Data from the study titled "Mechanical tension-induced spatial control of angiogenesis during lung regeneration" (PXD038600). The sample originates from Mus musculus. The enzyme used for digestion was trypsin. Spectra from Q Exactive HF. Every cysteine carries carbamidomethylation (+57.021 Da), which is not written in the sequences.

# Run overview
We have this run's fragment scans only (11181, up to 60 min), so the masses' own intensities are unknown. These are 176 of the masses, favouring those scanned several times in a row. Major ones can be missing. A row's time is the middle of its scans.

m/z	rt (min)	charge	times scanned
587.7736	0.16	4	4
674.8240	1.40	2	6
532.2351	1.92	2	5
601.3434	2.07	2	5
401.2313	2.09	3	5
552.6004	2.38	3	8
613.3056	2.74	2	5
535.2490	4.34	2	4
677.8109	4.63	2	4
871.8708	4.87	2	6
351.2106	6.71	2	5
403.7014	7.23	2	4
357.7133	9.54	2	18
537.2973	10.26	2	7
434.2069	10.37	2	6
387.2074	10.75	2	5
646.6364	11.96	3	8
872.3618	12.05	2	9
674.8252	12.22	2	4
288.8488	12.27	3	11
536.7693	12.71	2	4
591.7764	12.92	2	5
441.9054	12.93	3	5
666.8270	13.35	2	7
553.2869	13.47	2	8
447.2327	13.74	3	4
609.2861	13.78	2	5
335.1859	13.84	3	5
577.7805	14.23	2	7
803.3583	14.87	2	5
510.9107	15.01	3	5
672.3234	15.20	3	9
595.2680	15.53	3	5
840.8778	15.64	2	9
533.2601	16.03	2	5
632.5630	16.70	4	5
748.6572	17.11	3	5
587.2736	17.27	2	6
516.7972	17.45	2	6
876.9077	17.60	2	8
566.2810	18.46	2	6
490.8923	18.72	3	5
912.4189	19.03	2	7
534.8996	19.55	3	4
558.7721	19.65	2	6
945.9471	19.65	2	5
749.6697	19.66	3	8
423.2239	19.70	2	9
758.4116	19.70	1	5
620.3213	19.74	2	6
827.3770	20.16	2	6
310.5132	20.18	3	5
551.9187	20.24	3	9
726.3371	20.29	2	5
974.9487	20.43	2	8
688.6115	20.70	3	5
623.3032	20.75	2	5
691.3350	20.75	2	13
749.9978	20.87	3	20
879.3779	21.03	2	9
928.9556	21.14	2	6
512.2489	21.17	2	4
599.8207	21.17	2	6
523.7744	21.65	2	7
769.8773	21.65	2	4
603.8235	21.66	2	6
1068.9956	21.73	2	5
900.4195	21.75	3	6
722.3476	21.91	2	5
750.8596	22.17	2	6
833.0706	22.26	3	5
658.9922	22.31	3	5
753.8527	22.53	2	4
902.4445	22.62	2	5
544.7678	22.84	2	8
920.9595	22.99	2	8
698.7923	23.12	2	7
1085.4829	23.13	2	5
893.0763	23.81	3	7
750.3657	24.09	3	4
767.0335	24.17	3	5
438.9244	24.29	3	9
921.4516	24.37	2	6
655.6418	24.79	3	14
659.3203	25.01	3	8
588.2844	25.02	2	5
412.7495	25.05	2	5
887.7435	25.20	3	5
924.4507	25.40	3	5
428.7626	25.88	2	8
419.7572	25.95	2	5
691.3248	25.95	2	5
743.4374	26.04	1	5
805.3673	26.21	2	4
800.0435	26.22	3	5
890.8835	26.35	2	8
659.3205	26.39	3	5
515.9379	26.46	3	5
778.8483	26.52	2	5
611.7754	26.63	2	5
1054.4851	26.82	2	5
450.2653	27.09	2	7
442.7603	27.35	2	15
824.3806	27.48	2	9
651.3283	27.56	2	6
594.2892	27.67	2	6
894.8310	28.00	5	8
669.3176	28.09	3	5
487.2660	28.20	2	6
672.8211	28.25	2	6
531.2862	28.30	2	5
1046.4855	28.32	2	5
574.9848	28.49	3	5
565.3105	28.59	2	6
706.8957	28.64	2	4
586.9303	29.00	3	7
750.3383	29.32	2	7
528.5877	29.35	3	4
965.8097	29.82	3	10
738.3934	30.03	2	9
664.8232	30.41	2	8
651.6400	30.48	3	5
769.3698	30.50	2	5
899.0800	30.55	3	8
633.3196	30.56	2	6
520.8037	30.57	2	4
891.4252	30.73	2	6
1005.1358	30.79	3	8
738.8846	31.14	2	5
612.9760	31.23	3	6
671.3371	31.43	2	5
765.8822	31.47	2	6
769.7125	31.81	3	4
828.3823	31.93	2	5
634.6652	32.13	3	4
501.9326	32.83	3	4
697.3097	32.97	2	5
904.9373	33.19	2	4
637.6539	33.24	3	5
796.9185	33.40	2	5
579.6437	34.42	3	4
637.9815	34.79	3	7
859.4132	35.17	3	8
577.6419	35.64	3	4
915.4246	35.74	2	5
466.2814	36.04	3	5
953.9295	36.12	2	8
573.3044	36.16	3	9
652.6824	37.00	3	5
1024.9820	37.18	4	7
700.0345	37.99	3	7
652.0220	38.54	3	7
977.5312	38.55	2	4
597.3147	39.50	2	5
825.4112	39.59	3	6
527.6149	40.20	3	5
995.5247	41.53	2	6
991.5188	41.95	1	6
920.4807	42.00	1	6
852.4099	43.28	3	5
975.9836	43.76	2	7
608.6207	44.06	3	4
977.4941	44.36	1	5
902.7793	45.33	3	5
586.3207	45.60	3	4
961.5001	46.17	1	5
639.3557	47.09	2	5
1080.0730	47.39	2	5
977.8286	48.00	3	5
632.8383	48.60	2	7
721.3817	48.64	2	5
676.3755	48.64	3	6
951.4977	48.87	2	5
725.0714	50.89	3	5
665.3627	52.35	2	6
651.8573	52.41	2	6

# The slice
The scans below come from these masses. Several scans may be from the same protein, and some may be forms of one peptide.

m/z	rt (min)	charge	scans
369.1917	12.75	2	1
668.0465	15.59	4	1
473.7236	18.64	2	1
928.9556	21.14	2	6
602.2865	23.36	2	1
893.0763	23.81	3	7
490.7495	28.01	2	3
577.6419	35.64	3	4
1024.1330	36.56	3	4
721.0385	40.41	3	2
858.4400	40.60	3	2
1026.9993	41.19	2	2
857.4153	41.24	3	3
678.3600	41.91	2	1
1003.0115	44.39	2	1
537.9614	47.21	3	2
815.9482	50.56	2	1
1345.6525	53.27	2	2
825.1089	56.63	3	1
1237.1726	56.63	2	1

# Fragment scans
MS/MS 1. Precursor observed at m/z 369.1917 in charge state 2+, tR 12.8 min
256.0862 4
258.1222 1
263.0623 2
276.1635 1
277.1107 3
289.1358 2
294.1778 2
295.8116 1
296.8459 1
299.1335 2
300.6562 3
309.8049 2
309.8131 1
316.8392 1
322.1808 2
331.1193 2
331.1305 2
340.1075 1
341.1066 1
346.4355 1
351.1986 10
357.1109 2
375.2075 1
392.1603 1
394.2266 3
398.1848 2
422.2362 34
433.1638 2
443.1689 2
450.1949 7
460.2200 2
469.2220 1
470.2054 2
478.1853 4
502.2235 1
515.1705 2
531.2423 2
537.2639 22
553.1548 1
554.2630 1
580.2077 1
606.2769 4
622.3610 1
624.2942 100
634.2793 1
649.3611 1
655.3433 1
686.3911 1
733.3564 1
Peak assignments: 294.1778 is y(2) +FK | 351.1986 is y(3) +G | 422.2362 is y(4) +A | 537.2639 is y(5) +D | 624.2942 is y(6) +S | 606.2769 is y(6)-H2O | 331.1193 is internal-SDAG
Likeliest peptide: LSDAGFK [0.99]

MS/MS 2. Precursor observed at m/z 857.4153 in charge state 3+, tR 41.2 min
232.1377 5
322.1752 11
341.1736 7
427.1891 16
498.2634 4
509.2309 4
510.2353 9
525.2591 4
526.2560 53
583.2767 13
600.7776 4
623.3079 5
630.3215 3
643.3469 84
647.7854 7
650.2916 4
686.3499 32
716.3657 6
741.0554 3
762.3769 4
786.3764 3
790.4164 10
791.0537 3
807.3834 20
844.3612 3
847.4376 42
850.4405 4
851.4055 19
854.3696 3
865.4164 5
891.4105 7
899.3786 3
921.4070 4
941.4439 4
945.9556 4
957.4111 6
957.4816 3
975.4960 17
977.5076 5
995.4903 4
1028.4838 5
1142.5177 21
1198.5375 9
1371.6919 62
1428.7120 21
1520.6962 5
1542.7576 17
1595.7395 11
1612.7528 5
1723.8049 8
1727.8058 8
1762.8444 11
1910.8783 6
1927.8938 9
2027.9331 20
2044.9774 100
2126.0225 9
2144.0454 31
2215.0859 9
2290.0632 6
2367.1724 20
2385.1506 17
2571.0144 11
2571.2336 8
Peak assignments: 232.1377 is y(2) +GR | 643.3469 is y(6) | 322.1752 is y(6) 2+ | 790.4164 is y(7) +F | 847.4376 is y(8) +G | 975.4960 is y(9) +Q | 1371.6919 is y(13) | 686.3499 is y(13) 2+ | 1428.7120 is y(14) +G | 1542.7576 is y(15) +N | 1762.8444 is y(17) +GY | 945.9556 is y(18) 2+ +Q | 2044.9774 is y(20) +GP | 2144.0454 is y(21) +V | 2215.0859 is y(22) +A | 2385.1506 is y(24) +P[Oxidation]G | 427.1891 is b(5) | 526.2560 is b(6) +V | 583.2767 is b(7) +G | 865.4164 is b(10) +PQG | 1028.4838 is b(11) +Y | 1142.5177 is b(12) +N | 1595.7395 is b(17) | 1723.8049 is b(18) +Q | 1927.8938 is b(20) +GF | 2027.9331 is y(20)-NH3 | 509.2309 is b(6)-NH3 | 1910.8783 is b(20)-NH3 | 498.2634 is a(6) | 851.4055 is p-H2O 3+
Likeliest peptide: GQP[Oxidation]GAVGPQGYNGP[Oxidation]P[Oxidation]GLQGFP[Oxidation]GLQGR [0.70]

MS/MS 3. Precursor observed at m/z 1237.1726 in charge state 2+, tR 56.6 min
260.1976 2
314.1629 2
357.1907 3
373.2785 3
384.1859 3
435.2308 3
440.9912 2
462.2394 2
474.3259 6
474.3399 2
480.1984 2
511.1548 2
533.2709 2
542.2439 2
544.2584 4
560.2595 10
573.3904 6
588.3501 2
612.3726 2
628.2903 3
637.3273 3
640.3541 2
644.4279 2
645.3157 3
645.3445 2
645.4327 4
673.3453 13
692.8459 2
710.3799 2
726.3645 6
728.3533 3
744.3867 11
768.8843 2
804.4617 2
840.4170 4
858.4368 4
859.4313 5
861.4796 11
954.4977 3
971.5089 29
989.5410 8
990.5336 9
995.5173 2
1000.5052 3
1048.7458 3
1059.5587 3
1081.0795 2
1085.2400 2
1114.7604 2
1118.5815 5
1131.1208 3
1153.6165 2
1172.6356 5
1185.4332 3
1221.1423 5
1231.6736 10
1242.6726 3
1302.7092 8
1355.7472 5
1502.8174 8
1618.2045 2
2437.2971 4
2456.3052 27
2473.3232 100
Peak assignments: 260.1976 is y(2) +LK | 373.2785 is y(3) +L | 474.3259 is y(4) +T | 573.3904 is y(5) +V | 644.4279 is y(6) +A | 804.4617 is y(7) +C | 861.4796 is y(8) +G | 989.5410 is y(9) +Q | 1118.5815 is y(10) +E | 1231.6736 is y(11) +L | 1302.7092 is y(12) +A | 1502.8174 is y(14) +SL | 560.2595 is b(6) | 673.3453 is b(7) +L | 744.3867 is b(8) +A | 858.4368 is b(9) +N | 971.5089 is b(10) +I | 1242.6726 is b(13) +SLA | 1355.7472 is b(14) +L | 384.1859 is b(4)-H2O | 726.3645 is b(8)-H2O | 840.4170 is b(9)-H2O | 954.4977 is b(10)-NH3 | 1153.6165 is b(12)-H2O | 2473.3232 is p
Likeliest peptide: VNTSSALANISLALEQGCAVTLLK [0.90]

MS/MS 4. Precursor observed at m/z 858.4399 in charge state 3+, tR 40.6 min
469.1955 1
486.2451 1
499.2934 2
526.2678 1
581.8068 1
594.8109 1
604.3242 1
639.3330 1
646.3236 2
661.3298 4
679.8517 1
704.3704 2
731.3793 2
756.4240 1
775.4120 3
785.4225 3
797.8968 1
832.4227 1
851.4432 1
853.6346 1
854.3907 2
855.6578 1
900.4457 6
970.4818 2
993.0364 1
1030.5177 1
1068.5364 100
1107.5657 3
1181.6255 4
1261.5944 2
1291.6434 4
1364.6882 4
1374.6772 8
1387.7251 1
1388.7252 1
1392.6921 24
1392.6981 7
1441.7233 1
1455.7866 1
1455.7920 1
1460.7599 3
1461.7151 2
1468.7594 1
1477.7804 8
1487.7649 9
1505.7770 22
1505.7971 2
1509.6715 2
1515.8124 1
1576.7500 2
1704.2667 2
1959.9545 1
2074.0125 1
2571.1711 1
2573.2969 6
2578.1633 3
Peak assignments: 499.2934 is y(4) | 785.4225 is y(7) +GQT | 900.4457 is y(8) +N[Deamidated] | 486.2451 is y(9) 2+ +A | 1068.5364 is y(10) +P | 1181.6255 is y(11) +I | 797.8968 is y(15) 2+ | 775.4120 is b(7) | 1107.5657 is b(10) +GFQ | 661.3298 is b(12) 2+ +VD | 1392.6981 is b(13) +A | 1505.7770 is b(14) +I | 594.8109 is b(11)-H2O 2+ | 1374.6772 is b(13)-H2O | 1487.7649 is b(14)-H2O | 1364.6882 is a(13) | 1477.7804 is a(14) | 2573.2969 is p
Likeliest peptide: TKTETITGFQVDAIPAN[Deamidated]GQTPVQR [0.90]

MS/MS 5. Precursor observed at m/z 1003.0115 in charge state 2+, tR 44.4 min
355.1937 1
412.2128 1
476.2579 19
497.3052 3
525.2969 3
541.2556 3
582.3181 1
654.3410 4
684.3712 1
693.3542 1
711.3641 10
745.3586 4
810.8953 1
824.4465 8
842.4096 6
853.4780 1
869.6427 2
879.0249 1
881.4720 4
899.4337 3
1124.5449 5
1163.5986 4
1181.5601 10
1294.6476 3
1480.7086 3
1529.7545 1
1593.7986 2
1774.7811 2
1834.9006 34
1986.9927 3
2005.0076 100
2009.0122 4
Peak assignments: 476.2579 is y(4) | 745.3586 is y(7) +PGD | 842.4096 is y(8) +P | 899.4337 is y(9) +G | 1124.5449 is y(11) +PQ | 1181.5601 is y(12) +G | 1294.6476 is y(13) +I | 1480.7086 is y(15) +GE | 1593.7986 is y(16) +L | 1834.9006 is y(19) +P[Oxidation]GA | 412.2128 is b(5) | 525.2969 is b(6) +L | 582.3181 is b(7) +G | 711.3641 is b(8) +E | 824.4465 is b(9) +I | 881.4720 is b(10) +G | 1163.5986 is b(13) +PQG | 1529.7545 is b(17) | 693.3542 is b(8)-H2O | 497.3052 is a(6) | 853.4780 is a(10) | 2005.0076 is p | 355.1937 is internal-LP[Oxidation]GA | 541.2556 is internal-P[Oxidation]GALGE
Likeliest peptide: GLP[Oxidation]GALGEIGPQGPPGDPGFR [0.70]

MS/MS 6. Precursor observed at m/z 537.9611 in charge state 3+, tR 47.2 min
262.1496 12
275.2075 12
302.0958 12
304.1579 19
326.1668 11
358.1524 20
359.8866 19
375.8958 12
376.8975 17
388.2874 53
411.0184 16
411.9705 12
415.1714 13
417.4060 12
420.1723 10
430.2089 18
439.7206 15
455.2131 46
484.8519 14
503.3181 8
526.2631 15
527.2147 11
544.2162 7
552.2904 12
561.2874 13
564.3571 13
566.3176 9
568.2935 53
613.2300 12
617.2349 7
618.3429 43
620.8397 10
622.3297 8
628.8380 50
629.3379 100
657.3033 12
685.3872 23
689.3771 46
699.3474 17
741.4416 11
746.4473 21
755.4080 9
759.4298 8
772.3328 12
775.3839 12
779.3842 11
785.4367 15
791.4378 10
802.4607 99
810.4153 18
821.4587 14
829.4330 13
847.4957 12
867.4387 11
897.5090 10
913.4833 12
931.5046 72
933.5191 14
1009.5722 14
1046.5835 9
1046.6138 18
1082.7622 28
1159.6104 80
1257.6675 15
Peak assignments: 275.2075 is y(2) +KK | 388.2874 is y(3) +L | 503.3181 is y(4) +D | 618.3429 is y(5) +D | 689.3771 is y(6) +A | 802.4607 is y(7) +L | 931.5046 is y(8) +E | 1159.6104 is y(10) +DL | 628.8380 is y(11) 2+ +P | 685.3872 is y(12) 2+ +I | 568.2935 is b(5) | 810.4153 is b(7) +LE | 785.4367 is y(7)-NH3 | 913.4833 is y(8)-H2O | 302.0958 is internal-ADD | 326.1668 is internal-IPD | 455.2131 is internal-EIPD
Likeliest peptide: LEIPDLELADDLKK [0.99]

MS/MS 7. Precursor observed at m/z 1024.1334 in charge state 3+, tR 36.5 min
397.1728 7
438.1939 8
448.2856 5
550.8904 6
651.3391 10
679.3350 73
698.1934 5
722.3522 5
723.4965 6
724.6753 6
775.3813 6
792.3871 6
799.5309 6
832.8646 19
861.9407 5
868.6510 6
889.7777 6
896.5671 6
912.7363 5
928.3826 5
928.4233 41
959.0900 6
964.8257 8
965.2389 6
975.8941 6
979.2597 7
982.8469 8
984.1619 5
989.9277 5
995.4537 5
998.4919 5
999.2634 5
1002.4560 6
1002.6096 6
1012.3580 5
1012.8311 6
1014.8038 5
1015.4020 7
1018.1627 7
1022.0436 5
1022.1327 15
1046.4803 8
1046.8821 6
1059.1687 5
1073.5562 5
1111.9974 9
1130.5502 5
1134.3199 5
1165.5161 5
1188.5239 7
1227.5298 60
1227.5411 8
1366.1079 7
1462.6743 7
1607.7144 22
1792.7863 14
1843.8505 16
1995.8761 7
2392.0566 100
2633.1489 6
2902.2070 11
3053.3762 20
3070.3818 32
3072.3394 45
Peak assignments: 928.4233 is y(10) | 1227.5411 is y(13) +P[Oxidation]GE | 1607.7144 is y(17) | 832.8646 is y(18) 2+ +G | 1792.7863 is y(19) +Q | 2392.0566 is y(25) | 2633.1489 is y(28) +P[Oxidation]GA | 679.3350 is b(8) | 792.3871 is b(9) +P[Oxidation] | 1843.8505 is b(20) | 989.9277 is y(21)-H2O 2+ | 651.3391 is a(8) | 3070.3818 is p | 397.1728 is internal-PGEP[Oxidation] | 438.1939 is internal-P[Oxidation]GPP[Oxidation]G
Likeliest peptide: GLP[Oxidation]GPP[Oxidation]GAP[Oxidation]GPQGFQGPPGEP[Oxidation]GEP[Oxidation]GGSGPMGPR [0.30]

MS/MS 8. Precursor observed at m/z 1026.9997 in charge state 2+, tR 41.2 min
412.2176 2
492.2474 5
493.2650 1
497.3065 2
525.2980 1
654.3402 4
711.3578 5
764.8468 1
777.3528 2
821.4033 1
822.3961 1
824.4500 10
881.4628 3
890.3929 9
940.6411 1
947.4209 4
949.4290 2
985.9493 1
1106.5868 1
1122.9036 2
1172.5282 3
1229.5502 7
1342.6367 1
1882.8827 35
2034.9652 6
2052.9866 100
Peak assignments: 492.2474 is y(4) | 777.3528 is y(7) +P[Oxidation]GD | 890.3929 is y(8) +P[Oxidation] | 947.4209 is y(9) +G | 1172.5282 is y(11) +PQ | 1229.5502 is y(12) +G | 1342.6367 is y(13) +I | 764.8468 is y(15) 2+ +GE | 821.4033 is y(16) 2+ +L | 1882.8827 is y(19) +P[Oxidation]GA | 412.2176 is b(5) | 525.2980 is b(6) +L | 711.3578 is b(8) +GE | 824.4500 is b(9) +I | 881.4628 is b(10) +G | 1106.5868 is b(12) +PQ | 497.3065 is a(6) | 2052.9866 is p
Likeliest peptide: GLP[Oxidation]GALGEIGPQGP[Oxidation]P[Oxidation]GDP[Oxidation]GFR [0.70]

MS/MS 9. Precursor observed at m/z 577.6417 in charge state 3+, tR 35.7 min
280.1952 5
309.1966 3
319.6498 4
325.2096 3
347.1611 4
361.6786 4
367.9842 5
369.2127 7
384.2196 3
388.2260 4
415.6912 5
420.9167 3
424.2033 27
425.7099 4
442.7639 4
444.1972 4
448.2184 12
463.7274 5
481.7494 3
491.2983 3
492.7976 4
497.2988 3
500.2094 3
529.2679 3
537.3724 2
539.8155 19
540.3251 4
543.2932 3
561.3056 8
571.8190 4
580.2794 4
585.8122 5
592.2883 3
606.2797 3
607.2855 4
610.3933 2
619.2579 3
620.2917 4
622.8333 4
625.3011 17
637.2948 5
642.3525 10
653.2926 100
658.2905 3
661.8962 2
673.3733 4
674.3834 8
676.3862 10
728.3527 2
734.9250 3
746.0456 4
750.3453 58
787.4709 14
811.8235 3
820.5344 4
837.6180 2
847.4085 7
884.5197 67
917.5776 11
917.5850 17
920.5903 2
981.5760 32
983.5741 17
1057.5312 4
Peak assignments: 448.2184 is y(4) | 561.3056 is y(5) +L | 674.3834 is y(6) +I | 787.4709 is y(7) +L | 884.5197 is y(8) +P | 442.7639 is y(8) 2+ | 981.5760 is y(9) +P | 539.8155 is y(10) 2+ +P | 673.3733 is y(13) 2+ +PP[Oxidation]G | 653.2926 is b(7) | 750.3453 is b(8) +P | 847.4085 is b(9) +P | 424.2033 is b(9) 2+ | 1057.5312 is b(11) +PL | 529.2679 is b(11) 2+ | 585.8122 is b(12) 2+ +I | 642.3525 is b(13) 2+ +L | 415.6912 is b(9)-NH3 2+ | 463.7274 is b(10)-H2O 2+ | 625.3011 is a(7)
Likeliest peptide: GDRGPP[Oxidation]GPPPLILP[Oxidation]GMK [0.60]; alternatively GDRGPP[Oxidation]GPPPLILPGM[Oxidation]K [0.05]

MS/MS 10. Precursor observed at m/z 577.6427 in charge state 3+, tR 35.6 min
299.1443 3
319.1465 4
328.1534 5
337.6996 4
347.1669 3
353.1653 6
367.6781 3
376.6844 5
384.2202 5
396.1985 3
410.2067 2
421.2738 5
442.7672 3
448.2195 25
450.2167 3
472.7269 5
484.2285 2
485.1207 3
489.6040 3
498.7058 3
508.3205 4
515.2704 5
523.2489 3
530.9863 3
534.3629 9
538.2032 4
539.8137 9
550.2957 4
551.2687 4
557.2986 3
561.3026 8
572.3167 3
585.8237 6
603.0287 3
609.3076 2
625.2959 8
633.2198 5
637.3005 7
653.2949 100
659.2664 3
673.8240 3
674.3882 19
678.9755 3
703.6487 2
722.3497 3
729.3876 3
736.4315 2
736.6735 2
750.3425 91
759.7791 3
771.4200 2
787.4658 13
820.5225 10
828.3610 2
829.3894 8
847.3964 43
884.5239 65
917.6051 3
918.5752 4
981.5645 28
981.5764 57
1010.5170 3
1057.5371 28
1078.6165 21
Peak assignments: 448.2195 is y(4) | 561.3026 is y(5) +L | 674.3882 is y(6) +I | 337.6996 is y(6) 2+ | 787.4658 is y(7) +L | 884.5239 is y(8) +P | 442.7672 is y(8) 2+ | 981.5764 is y(9) +P | 1078.6165 is y(10) +P | 539.8137 is y(10) 2+ | 653.2949 is b(7) | 750.3425 is b(8) +P | 847.3964 is b(9) +P | 472.7269 is b(10) 2+ +P | 1057.5371 is b(11) +L | 585.8237 is b(12) 2+ +I | 771.4200 is y(15)-NH3 2+ | 829.3894 is b(9)-H2O | 722.3497 is a(8) | 534.3629 is internal-PPLIL
Likeliest peptide: GDRGPP[Oxidation]GPPPLILP[Oxidation]GMK [0.35]

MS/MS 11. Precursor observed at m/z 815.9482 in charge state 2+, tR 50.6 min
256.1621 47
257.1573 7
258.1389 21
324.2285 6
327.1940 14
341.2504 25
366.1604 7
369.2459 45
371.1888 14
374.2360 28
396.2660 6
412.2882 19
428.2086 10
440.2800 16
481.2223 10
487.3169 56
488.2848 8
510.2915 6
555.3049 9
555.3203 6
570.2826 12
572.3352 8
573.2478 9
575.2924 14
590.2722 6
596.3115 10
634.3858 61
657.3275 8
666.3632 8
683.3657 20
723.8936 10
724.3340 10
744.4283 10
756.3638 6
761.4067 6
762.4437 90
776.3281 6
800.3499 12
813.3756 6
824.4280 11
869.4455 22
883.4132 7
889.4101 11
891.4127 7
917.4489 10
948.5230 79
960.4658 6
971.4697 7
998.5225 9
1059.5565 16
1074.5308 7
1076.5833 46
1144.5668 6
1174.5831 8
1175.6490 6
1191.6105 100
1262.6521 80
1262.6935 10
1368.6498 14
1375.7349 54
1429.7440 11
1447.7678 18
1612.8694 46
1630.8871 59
Peak assignments: 374.2360 is y(3) +VQK | 487.3169 is y(4) +L | 634.3858 is y(5) +F | 762.4437 is y(6) +Q | 948.5230 is y(7) +W | 1076.5833 is y(8) +Q | 1191.6105 is y(9) +D | 596.3115 is y(9) 2+ | 1262.6521 is y(10) +A | 1375.7349 is y(11) +L | 723.8936 is y(12) 2+ +A | 256.1621 is b(3) +LAA | 369.2459 is b(4) +L | 440.2800 is b(5) +A | 555.3203 is b(6) +D | 683.3657 is b(7) +Q | 869.4455 is b(8) +W | 1144.5668 is b(10) +QF | 257.1573 is y(2)-H2O | 258.1389 is y(2)-NH3 | 1059.5565 is y(8)-NH3 | 1174.5831 is y(9)-NH3 | 1429.7440 is y(12)-NH3 | 341.2504 is a(4) | 412.2882 is a(5) | 1630.8871 is p | 371.1888 is internal-ALAD | 428.2086 is internal-LADQ | 488.2848 is internal-QFLV | 575.2924 is internal-WQFL
Likeliest peptide: LAALADQWQFLVQK [0.99]

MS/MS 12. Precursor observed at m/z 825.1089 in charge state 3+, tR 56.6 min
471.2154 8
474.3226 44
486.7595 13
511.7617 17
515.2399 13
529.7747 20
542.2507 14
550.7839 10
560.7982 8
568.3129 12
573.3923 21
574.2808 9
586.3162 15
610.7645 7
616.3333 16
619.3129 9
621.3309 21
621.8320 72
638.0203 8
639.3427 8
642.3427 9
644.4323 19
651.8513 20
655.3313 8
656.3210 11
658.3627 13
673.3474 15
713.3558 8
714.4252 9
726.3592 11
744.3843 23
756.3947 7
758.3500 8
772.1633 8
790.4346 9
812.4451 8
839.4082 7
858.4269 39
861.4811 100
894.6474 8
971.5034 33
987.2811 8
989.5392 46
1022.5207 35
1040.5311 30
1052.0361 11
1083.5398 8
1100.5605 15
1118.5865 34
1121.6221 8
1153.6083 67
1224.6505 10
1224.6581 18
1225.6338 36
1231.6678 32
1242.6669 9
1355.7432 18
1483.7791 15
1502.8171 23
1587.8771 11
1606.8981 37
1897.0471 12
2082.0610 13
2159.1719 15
The same neutral mass as scan 3, in a different charge state and at about the same time. The peaks in common include scan 3's y(4), y(5), y(6), y(8), y(9), y(10), y(11) and y(14).
Peak assignments: 474.3226 is y(4) | 573.3923 is y(5) +V | 644.4323 is y(6) +A | 861.4811 is y(8) +GC | 989.5392 is y(9) +Q | 1118.5865 is y(10) +E | 1231.6678 is y(11) +L | 616.3333 is y(11) 2+ | 651.8513 is y(12) 2+ +A | 1502.8171 is y(14) +SL | 2159.1719 is y(21) | 673.3474 is b(7) | 744.3843 is b(8) +A | 858.4269 is b(9) +N | 971.5034 is b(10) +I | 1242.6669 is b(13) +SLA | 1355.7432 is b(14) +L | 486.7595 is y(9)-NH3 2+ | 1100.5605 is y(10)-H2O | 550.7839 is y(10)-H2O 2+ | 1897.0471 is y(18)-NH3 | 1121.6221 is y(22)-H2O 2+ | 471.2154 is b(5)-H2O | 542.2507 is b(6)-H2O | 655.3313 is b(7)-H2O | 656.3210 is b(7)-NH3 | 1040.5311 is b(11)-H2O | 1153.6083 is b(12)-H2O | 1224.6581 is b(13)-H2O | 1225.6338 is b(13)-NH3
Likeliest peptide: VNTSSALANISLALEQGCAVTLLK [0.99]

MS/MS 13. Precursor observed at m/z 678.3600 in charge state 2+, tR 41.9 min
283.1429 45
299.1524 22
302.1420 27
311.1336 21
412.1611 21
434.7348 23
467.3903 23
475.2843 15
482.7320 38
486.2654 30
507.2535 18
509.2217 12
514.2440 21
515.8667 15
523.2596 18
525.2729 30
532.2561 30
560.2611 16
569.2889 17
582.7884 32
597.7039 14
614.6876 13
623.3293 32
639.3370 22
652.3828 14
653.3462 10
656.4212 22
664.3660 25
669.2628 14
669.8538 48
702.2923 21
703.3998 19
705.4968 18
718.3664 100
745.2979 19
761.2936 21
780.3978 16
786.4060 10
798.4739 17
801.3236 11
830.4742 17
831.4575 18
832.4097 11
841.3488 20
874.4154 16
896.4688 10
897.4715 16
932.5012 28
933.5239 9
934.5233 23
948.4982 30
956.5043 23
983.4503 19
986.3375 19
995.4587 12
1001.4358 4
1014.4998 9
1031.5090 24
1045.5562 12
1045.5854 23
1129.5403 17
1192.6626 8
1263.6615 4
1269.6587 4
Peak assignments: 475.2843 is y(5) | 718.3664 is y(7) +EN | 831.4575 is y(8) +L | 932.5012 is y(9) +T | 1045.5854 is y(10) +L | 1192.6626 is y(11) +F | 311.1336 is b(2) +YF | 525.2729 is b(4) +LT | 507.2535 is b(4)-H2O | 283.1429 is a(2) | 669.8538 is p-NH3 2+
Likeliest peptide: YFLTLENTAGVK [0.99]

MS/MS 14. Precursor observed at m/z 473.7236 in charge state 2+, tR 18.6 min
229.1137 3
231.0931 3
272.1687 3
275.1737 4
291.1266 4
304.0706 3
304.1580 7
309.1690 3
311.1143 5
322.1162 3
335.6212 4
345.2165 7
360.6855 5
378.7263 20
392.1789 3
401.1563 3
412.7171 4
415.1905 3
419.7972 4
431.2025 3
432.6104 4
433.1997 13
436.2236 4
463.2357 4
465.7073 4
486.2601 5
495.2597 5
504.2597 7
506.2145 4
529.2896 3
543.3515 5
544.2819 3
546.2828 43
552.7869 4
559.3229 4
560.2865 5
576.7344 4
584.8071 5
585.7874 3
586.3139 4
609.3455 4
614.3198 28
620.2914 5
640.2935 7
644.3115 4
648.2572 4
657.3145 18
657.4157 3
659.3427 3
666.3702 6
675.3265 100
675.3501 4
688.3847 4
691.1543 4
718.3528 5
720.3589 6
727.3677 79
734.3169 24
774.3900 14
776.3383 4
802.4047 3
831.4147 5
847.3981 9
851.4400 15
Peak assignments: 304.1580 is y(2) +ER | 433.1997 is y(3) +E | 546.2828 is y(4) +I | 675.3265 is y(5) +E | 774.3900 is y(6) +V | 831.4147 is y(7) +G | 415.1905 is y(3)-H2O | 657.3145 is y(5)-H2O
Likeliest peptide: DGVEIEER [0.99]

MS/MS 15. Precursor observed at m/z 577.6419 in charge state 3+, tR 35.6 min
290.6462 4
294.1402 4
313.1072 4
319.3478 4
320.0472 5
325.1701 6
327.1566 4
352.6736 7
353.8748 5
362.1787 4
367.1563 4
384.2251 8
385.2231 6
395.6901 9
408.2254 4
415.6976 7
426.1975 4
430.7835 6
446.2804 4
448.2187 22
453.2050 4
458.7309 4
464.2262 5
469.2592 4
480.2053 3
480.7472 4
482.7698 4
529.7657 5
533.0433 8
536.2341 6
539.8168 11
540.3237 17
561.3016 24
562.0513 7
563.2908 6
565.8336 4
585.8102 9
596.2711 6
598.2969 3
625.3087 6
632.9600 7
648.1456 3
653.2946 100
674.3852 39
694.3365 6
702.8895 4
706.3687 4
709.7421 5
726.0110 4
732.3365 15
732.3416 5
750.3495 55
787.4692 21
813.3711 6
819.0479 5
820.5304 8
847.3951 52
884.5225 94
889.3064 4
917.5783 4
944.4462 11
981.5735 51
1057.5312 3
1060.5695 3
Peak assignments: 448.2187 is y(4) | 561.3016 is y(5) +L | 674.3852 is y(6) +I | 787.4692 is y(7) +L | 884.5225 is y(8) +P | 981.5735 is y(9) +P | 539.8168 is y(10) 2+ +P | 596.2711 is b(6) | 653.2946 is b(7) +G | 327.1566 is b(7) 2+ | 750.3495 is b(8) +P | 847.3951 is b(9) +P | 944.4462 is b(10) +P | 1057.5312 is b(11) +L | 585.8102 is b(12) 2+ +I | 482.7698 is y(9)-NH3 2+ | 732.3416 is b(8)-H2O
Likeliest peptide: GDRGPP[Oxidation]GPPPLILP[Oxidation]GMK [0.55]; alternatively GDRGPP[Oxidation]GPPPLILPGM[Oxidation]K [0.15]

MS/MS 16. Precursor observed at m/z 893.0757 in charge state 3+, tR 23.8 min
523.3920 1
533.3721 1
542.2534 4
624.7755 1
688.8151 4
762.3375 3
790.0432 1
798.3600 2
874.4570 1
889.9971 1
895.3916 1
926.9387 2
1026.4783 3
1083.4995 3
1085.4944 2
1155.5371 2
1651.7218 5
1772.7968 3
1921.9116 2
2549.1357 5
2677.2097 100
Peak assignments: 1026.4783 is y(11) | 1083.4995 is y(12) +G | 542.2534 is y(12) 2+ | 1921.9116 is y(22) | 2549.1357 is y(28) | 624.7755 is b(14) 2+ | 688.8151 is b(16) 2+ +AG | 762.3375 is b(17) 2+ +F | 1651.7218 is b(19) +AG | 798.3600 is y(9)-H2O | 2677.2097 is p
Likeliest peptide: GAP[Oxidation]GDRGEAGPP[Oxidation]GPAGFAGPP[Oxidation]GADGQP[Oxidation]GAK [0.30]

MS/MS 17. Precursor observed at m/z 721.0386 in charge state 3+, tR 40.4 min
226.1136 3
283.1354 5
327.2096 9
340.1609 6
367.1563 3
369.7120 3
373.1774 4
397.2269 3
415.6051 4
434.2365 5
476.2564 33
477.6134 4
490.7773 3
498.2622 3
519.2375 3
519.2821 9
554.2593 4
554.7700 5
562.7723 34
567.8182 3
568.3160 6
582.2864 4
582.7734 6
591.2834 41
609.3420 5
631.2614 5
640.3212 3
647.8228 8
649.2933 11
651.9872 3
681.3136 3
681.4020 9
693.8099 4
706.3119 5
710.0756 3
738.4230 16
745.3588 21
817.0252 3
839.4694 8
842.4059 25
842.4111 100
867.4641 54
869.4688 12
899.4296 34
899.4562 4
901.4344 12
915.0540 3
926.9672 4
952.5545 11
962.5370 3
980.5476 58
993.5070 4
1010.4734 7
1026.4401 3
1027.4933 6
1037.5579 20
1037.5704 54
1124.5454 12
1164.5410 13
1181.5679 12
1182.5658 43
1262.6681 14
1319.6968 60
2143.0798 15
Peak assignments: 476.2564 is y(4) | 591.2834 is y(5) +D | 745.3588 is y(7) +PG | 373.1774 is y(7) 2+ | 842.4111 is y(8) +P | 899.4296 is y(9) +G | 1027.4933 is y(10) +Q | 1124.5454 is y(11) +P | 562.7723 is y(11) 2+ | 1181.5679 is y(12) +G | 647.8228 is y(13) 2+ +I | 327.2096 is b(3) +RGL | 568.3160 is b(6) +P[Oxidation]GA | 681.4020 is b(7) +L | 738.4230 is b(8) +G | 369.7120 is b(8) 2+ | 867.4641 is b(9) +E | 434.2365 is b(9) 2+ | 980.5476 is b(10) +I | 490.7773 is b(10) 2+ | 1037.5704 is b(11) +G | 519.2821 is b(11) 2+ | 567.8182 is b(12) 2+ +P | 1262.6681 is b(13) +Q | 1319.6968 is b(14) +G | 1010.4734 is y(10)-NH3 | 554.2593 is y(11)-NH3 2+ | 1164.5410 is y(12)-NH3 | 582.2864 is y(12)-H2O 2+ | 582.7734 is y(12)-NH3 2+ | 962.5370 is b(10)-H2O | 839.4694 is a(9) | 952.5545 is a(10) | 340.1609 is internal-GPQG | 367.1563 is internal-PPGD
Likeliest peptide: RGLP[Oxidation]GALGEIGPQGPPGDPGFR [0.70]

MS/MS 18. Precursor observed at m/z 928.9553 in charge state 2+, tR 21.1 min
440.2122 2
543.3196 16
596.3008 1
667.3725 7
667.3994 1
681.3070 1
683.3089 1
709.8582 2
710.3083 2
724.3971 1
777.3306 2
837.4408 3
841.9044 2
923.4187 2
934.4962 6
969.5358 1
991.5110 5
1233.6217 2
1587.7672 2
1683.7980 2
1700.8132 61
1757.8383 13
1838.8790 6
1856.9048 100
Peak assignments: 667.3725 is y(7) | 724.3971 is y(8) +G | 837.4408 is y(9) +P[Oxidation] | 934.4962 is y(10) +P | 991.5110 is y(11) +G | 1233.6217 is y(14) +GNA | 1587.7672 is y(18) | 1700.8132 is y(19) +P[Oxidation] | 1757.8383 is y(20) +G | 440.2122 is b(5) | 923.4187 is b(11) | 1683.7980 is y(19)-NH3 | 841.9044 is y(19)-H2O 2+ | 1856.9048 is p
Likeliest peptide: VGP[Oxidation]P[Oxidation]GPSGNAGPP[Oxidation]GPP[Oxidation]GPVGK [0.65]

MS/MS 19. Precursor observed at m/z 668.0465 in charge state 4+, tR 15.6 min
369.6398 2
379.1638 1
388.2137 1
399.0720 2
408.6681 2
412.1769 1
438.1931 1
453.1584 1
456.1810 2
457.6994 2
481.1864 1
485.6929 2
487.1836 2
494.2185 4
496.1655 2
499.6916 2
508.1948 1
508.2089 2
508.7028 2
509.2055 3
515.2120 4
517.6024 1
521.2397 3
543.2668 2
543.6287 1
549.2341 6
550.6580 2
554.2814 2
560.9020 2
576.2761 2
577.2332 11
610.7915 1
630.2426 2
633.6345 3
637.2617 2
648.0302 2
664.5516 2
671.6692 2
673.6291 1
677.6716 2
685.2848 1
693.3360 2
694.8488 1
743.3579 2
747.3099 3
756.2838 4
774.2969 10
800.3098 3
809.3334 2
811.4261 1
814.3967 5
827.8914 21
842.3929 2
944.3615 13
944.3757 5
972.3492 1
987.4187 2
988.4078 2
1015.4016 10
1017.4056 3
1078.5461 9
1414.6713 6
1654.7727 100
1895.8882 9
Peak assignments: 509.2055 is y(4) | 637.2617 is y(6) +AG | 1654.7727 is y(15) | 827.8914 is y(15) 2+ | 944.3757 is b(9) | 1015.4016 is b(10) +A | 508.2089 is b(10) 2+ | 809.3334 is b(15)-NH3 2+ | 987.4187 is a(10)
Likeliest peptide: GHSAEISDM[Oxidation]AVNYENTLIAAGSCDK [0.60]

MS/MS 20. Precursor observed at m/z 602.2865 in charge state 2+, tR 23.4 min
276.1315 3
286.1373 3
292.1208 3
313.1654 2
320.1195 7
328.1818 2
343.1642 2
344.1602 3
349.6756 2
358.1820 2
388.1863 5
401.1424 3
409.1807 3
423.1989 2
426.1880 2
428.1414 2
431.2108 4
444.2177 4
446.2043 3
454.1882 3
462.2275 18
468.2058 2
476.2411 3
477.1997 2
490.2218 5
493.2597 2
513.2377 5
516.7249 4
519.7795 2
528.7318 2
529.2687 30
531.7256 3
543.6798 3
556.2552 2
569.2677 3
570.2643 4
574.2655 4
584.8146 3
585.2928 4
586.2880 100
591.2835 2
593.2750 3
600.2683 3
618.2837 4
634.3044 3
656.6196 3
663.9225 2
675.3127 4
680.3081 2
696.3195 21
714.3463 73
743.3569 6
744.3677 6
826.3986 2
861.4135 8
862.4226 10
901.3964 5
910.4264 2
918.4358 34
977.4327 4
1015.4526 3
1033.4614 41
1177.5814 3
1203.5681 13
Peak assignments: 529.2687 is y(5) | 586.2880 is y(6) +G | 714.3463 is y(7) +Q | 861.4135 is y(8) +F | 431.2108 is y(8) 2+ | 918.4358 is y(9) +G | 1033.4614 is y(10) +D | 286.1373 is b(3) +GLD | 490.2218 is b(5) +GF | 618.2837 is b(6) +Q | 569.2677 is y(6)-NH3 | 1015.4526 is y(10)-H2O | 600.2683 is b(6)-H2O | 462.2275 is a(5) | 593.2750 is p-H2O 2+ | 1203.5681 is p | 276.1315 is internal-FQ | 320.1195 is internal-DGF
Likeliest peptide: GLDGFQGP[Oxidation]SGPR [0.35]; alternatively GLDGFQGPSGP[Oxidation]R [0.35]

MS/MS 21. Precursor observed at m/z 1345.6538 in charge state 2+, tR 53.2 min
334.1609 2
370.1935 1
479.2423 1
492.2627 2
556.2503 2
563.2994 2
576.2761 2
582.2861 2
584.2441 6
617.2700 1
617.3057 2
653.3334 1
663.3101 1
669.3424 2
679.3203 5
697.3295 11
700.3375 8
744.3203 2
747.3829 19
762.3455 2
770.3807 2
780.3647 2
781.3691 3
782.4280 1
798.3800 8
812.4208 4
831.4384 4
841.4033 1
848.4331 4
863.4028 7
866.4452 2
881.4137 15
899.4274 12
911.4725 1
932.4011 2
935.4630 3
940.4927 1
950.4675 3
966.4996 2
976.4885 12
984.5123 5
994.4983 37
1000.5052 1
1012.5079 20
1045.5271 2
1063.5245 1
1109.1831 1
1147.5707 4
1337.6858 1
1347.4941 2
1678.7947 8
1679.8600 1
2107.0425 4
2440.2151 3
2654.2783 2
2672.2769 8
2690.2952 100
Peak assignments: none
Likeliest peptide: unidentified

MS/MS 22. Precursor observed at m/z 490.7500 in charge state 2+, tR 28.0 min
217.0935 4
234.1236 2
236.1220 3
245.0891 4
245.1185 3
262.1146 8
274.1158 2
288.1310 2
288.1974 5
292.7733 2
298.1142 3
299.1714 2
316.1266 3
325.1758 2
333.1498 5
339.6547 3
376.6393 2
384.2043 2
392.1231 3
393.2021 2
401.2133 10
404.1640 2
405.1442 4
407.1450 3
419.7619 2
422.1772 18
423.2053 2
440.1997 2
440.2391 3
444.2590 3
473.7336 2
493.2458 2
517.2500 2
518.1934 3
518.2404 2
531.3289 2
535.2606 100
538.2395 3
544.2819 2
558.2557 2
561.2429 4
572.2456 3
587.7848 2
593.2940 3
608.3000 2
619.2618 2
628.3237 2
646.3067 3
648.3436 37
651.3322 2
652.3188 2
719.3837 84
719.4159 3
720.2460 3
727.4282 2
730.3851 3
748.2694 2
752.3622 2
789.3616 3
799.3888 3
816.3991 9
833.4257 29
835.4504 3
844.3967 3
Peak assignments: 422.1772 is y(3) +CSR | 535.2606 is y(4) +L | 648.3436 is y(5) +I | 719.3837 is y(6) +A | 833.4257 is y(7) +N | 262.1146 is b(2) +FN | 333.1498 is b(3) +A | 245.1185 is y(2)-NH3 | 404.1640 is y(3)-H2O | 405.1442 is y(3)-NH3 | 517.2500 is y(4)-H2O | 518.2404 is y(4)-NH3 | 816.3991 is y(7)-NH3 | 245.0891 is b(2)-NH3 | 316.1266 is b(3)-NH3 | 789.3616 is b(7)-NH3 | 234.1236 is a(2)
Likeliest peptide: FNAILCSR [0.99]

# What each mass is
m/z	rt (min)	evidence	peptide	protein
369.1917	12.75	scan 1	LSDAGFK	Fn1
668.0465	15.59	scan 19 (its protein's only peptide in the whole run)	GHSAEISDM[Oxidation]AVNYENTLIAAGSCDK (uncertain)	Brwd1 (or a close relative), if the peptide is right (rests on one peptide)
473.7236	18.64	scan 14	DGVEIEER	Ttn
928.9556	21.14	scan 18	VGP[Oxidation]P[Oxidation]GPSGNAGPP[Oxidation]GPP[Oxidation]GPVGK (uncertain)	Col1a1, if the peptide is right
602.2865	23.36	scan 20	GLDGFQGP[Oxidation]SGPR (only a guess)	Col4a2, if the peptide is right
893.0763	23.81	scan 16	GAP[Oxidation]GDRGEAGPP[Oxidation]GPAGFAGPP[Oxidation]GADGQP[Oxidation]GAK (only a guess)	Col1a1, if the peptide is right
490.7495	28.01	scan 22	FNAILCSR	Anxa11
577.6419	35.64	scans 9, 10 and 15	GDRGPP[Oxidation]GPPPLILP[Oxidation]GMK (uncertain)	Col4a2, if the peptide is right
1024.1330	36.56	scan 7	GLP[Oxidation]GPP[Oxidation]GAP[Oxidation]GPQGFQGPPGEP[Oxidation]GEP[Oxidation]GGSGPMGPR (only a guess)	Col1a1, if the peptide is right
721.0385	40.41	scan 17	RGLP[Oxidation]GALGEIGPQGPPGDPGFR (uncertain)	Col4a2, if the peptide is right
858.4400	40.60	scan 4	TKTETITGFQVDAIPAN[Deamidated]GQTPVQR	Fn1
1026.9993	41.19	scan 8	GLP[Oxidation]GALGEIGPQGP[Oxidation]P[Oxidation]GDP[Oxidation]GFR (uncertain)	Col4a2, if the peptide is right
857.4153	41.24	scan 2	GQP[Oxidation]GAVGPQGYNGP[Oxidation]P[Oxidation]GLQGFP[Oxidation]GLQGR (uncertain)	Col4a2, if the peptide is right
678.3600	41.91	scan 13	YFLTLENTAGVK	Ttn
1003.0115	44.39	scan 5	GLP[Oxidation]GALGEIGPQGPPGDPGFR (uncertain)	Col4a2, if the peptide is right
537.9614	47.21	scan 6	LEIPDLELADDLKK	Ttn
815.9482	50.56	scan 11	LAALADQWQFLVQK	Sptan1
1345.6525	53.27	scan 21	unknown	-
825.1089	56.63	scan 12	VNTSSALANISLALEQGCAVTLLK	Iqgap1
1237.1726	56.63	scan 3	VNTSSALANISLALEQGCAVTLLK	Iqgap1

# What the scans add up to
- Scans 1 and 4: 2 peptides of Fibronectin (Fn1, P11276). These scans cover residues 1926-1949 and 2314-2320 of its 2477 residues.
- Scans 6, 13 and 14: 3 peptides of Titin (Ttn, A2ASS6). These scans cover residues 27615-27622, 30507-30518 and 31230-31243 of its 35213 residues.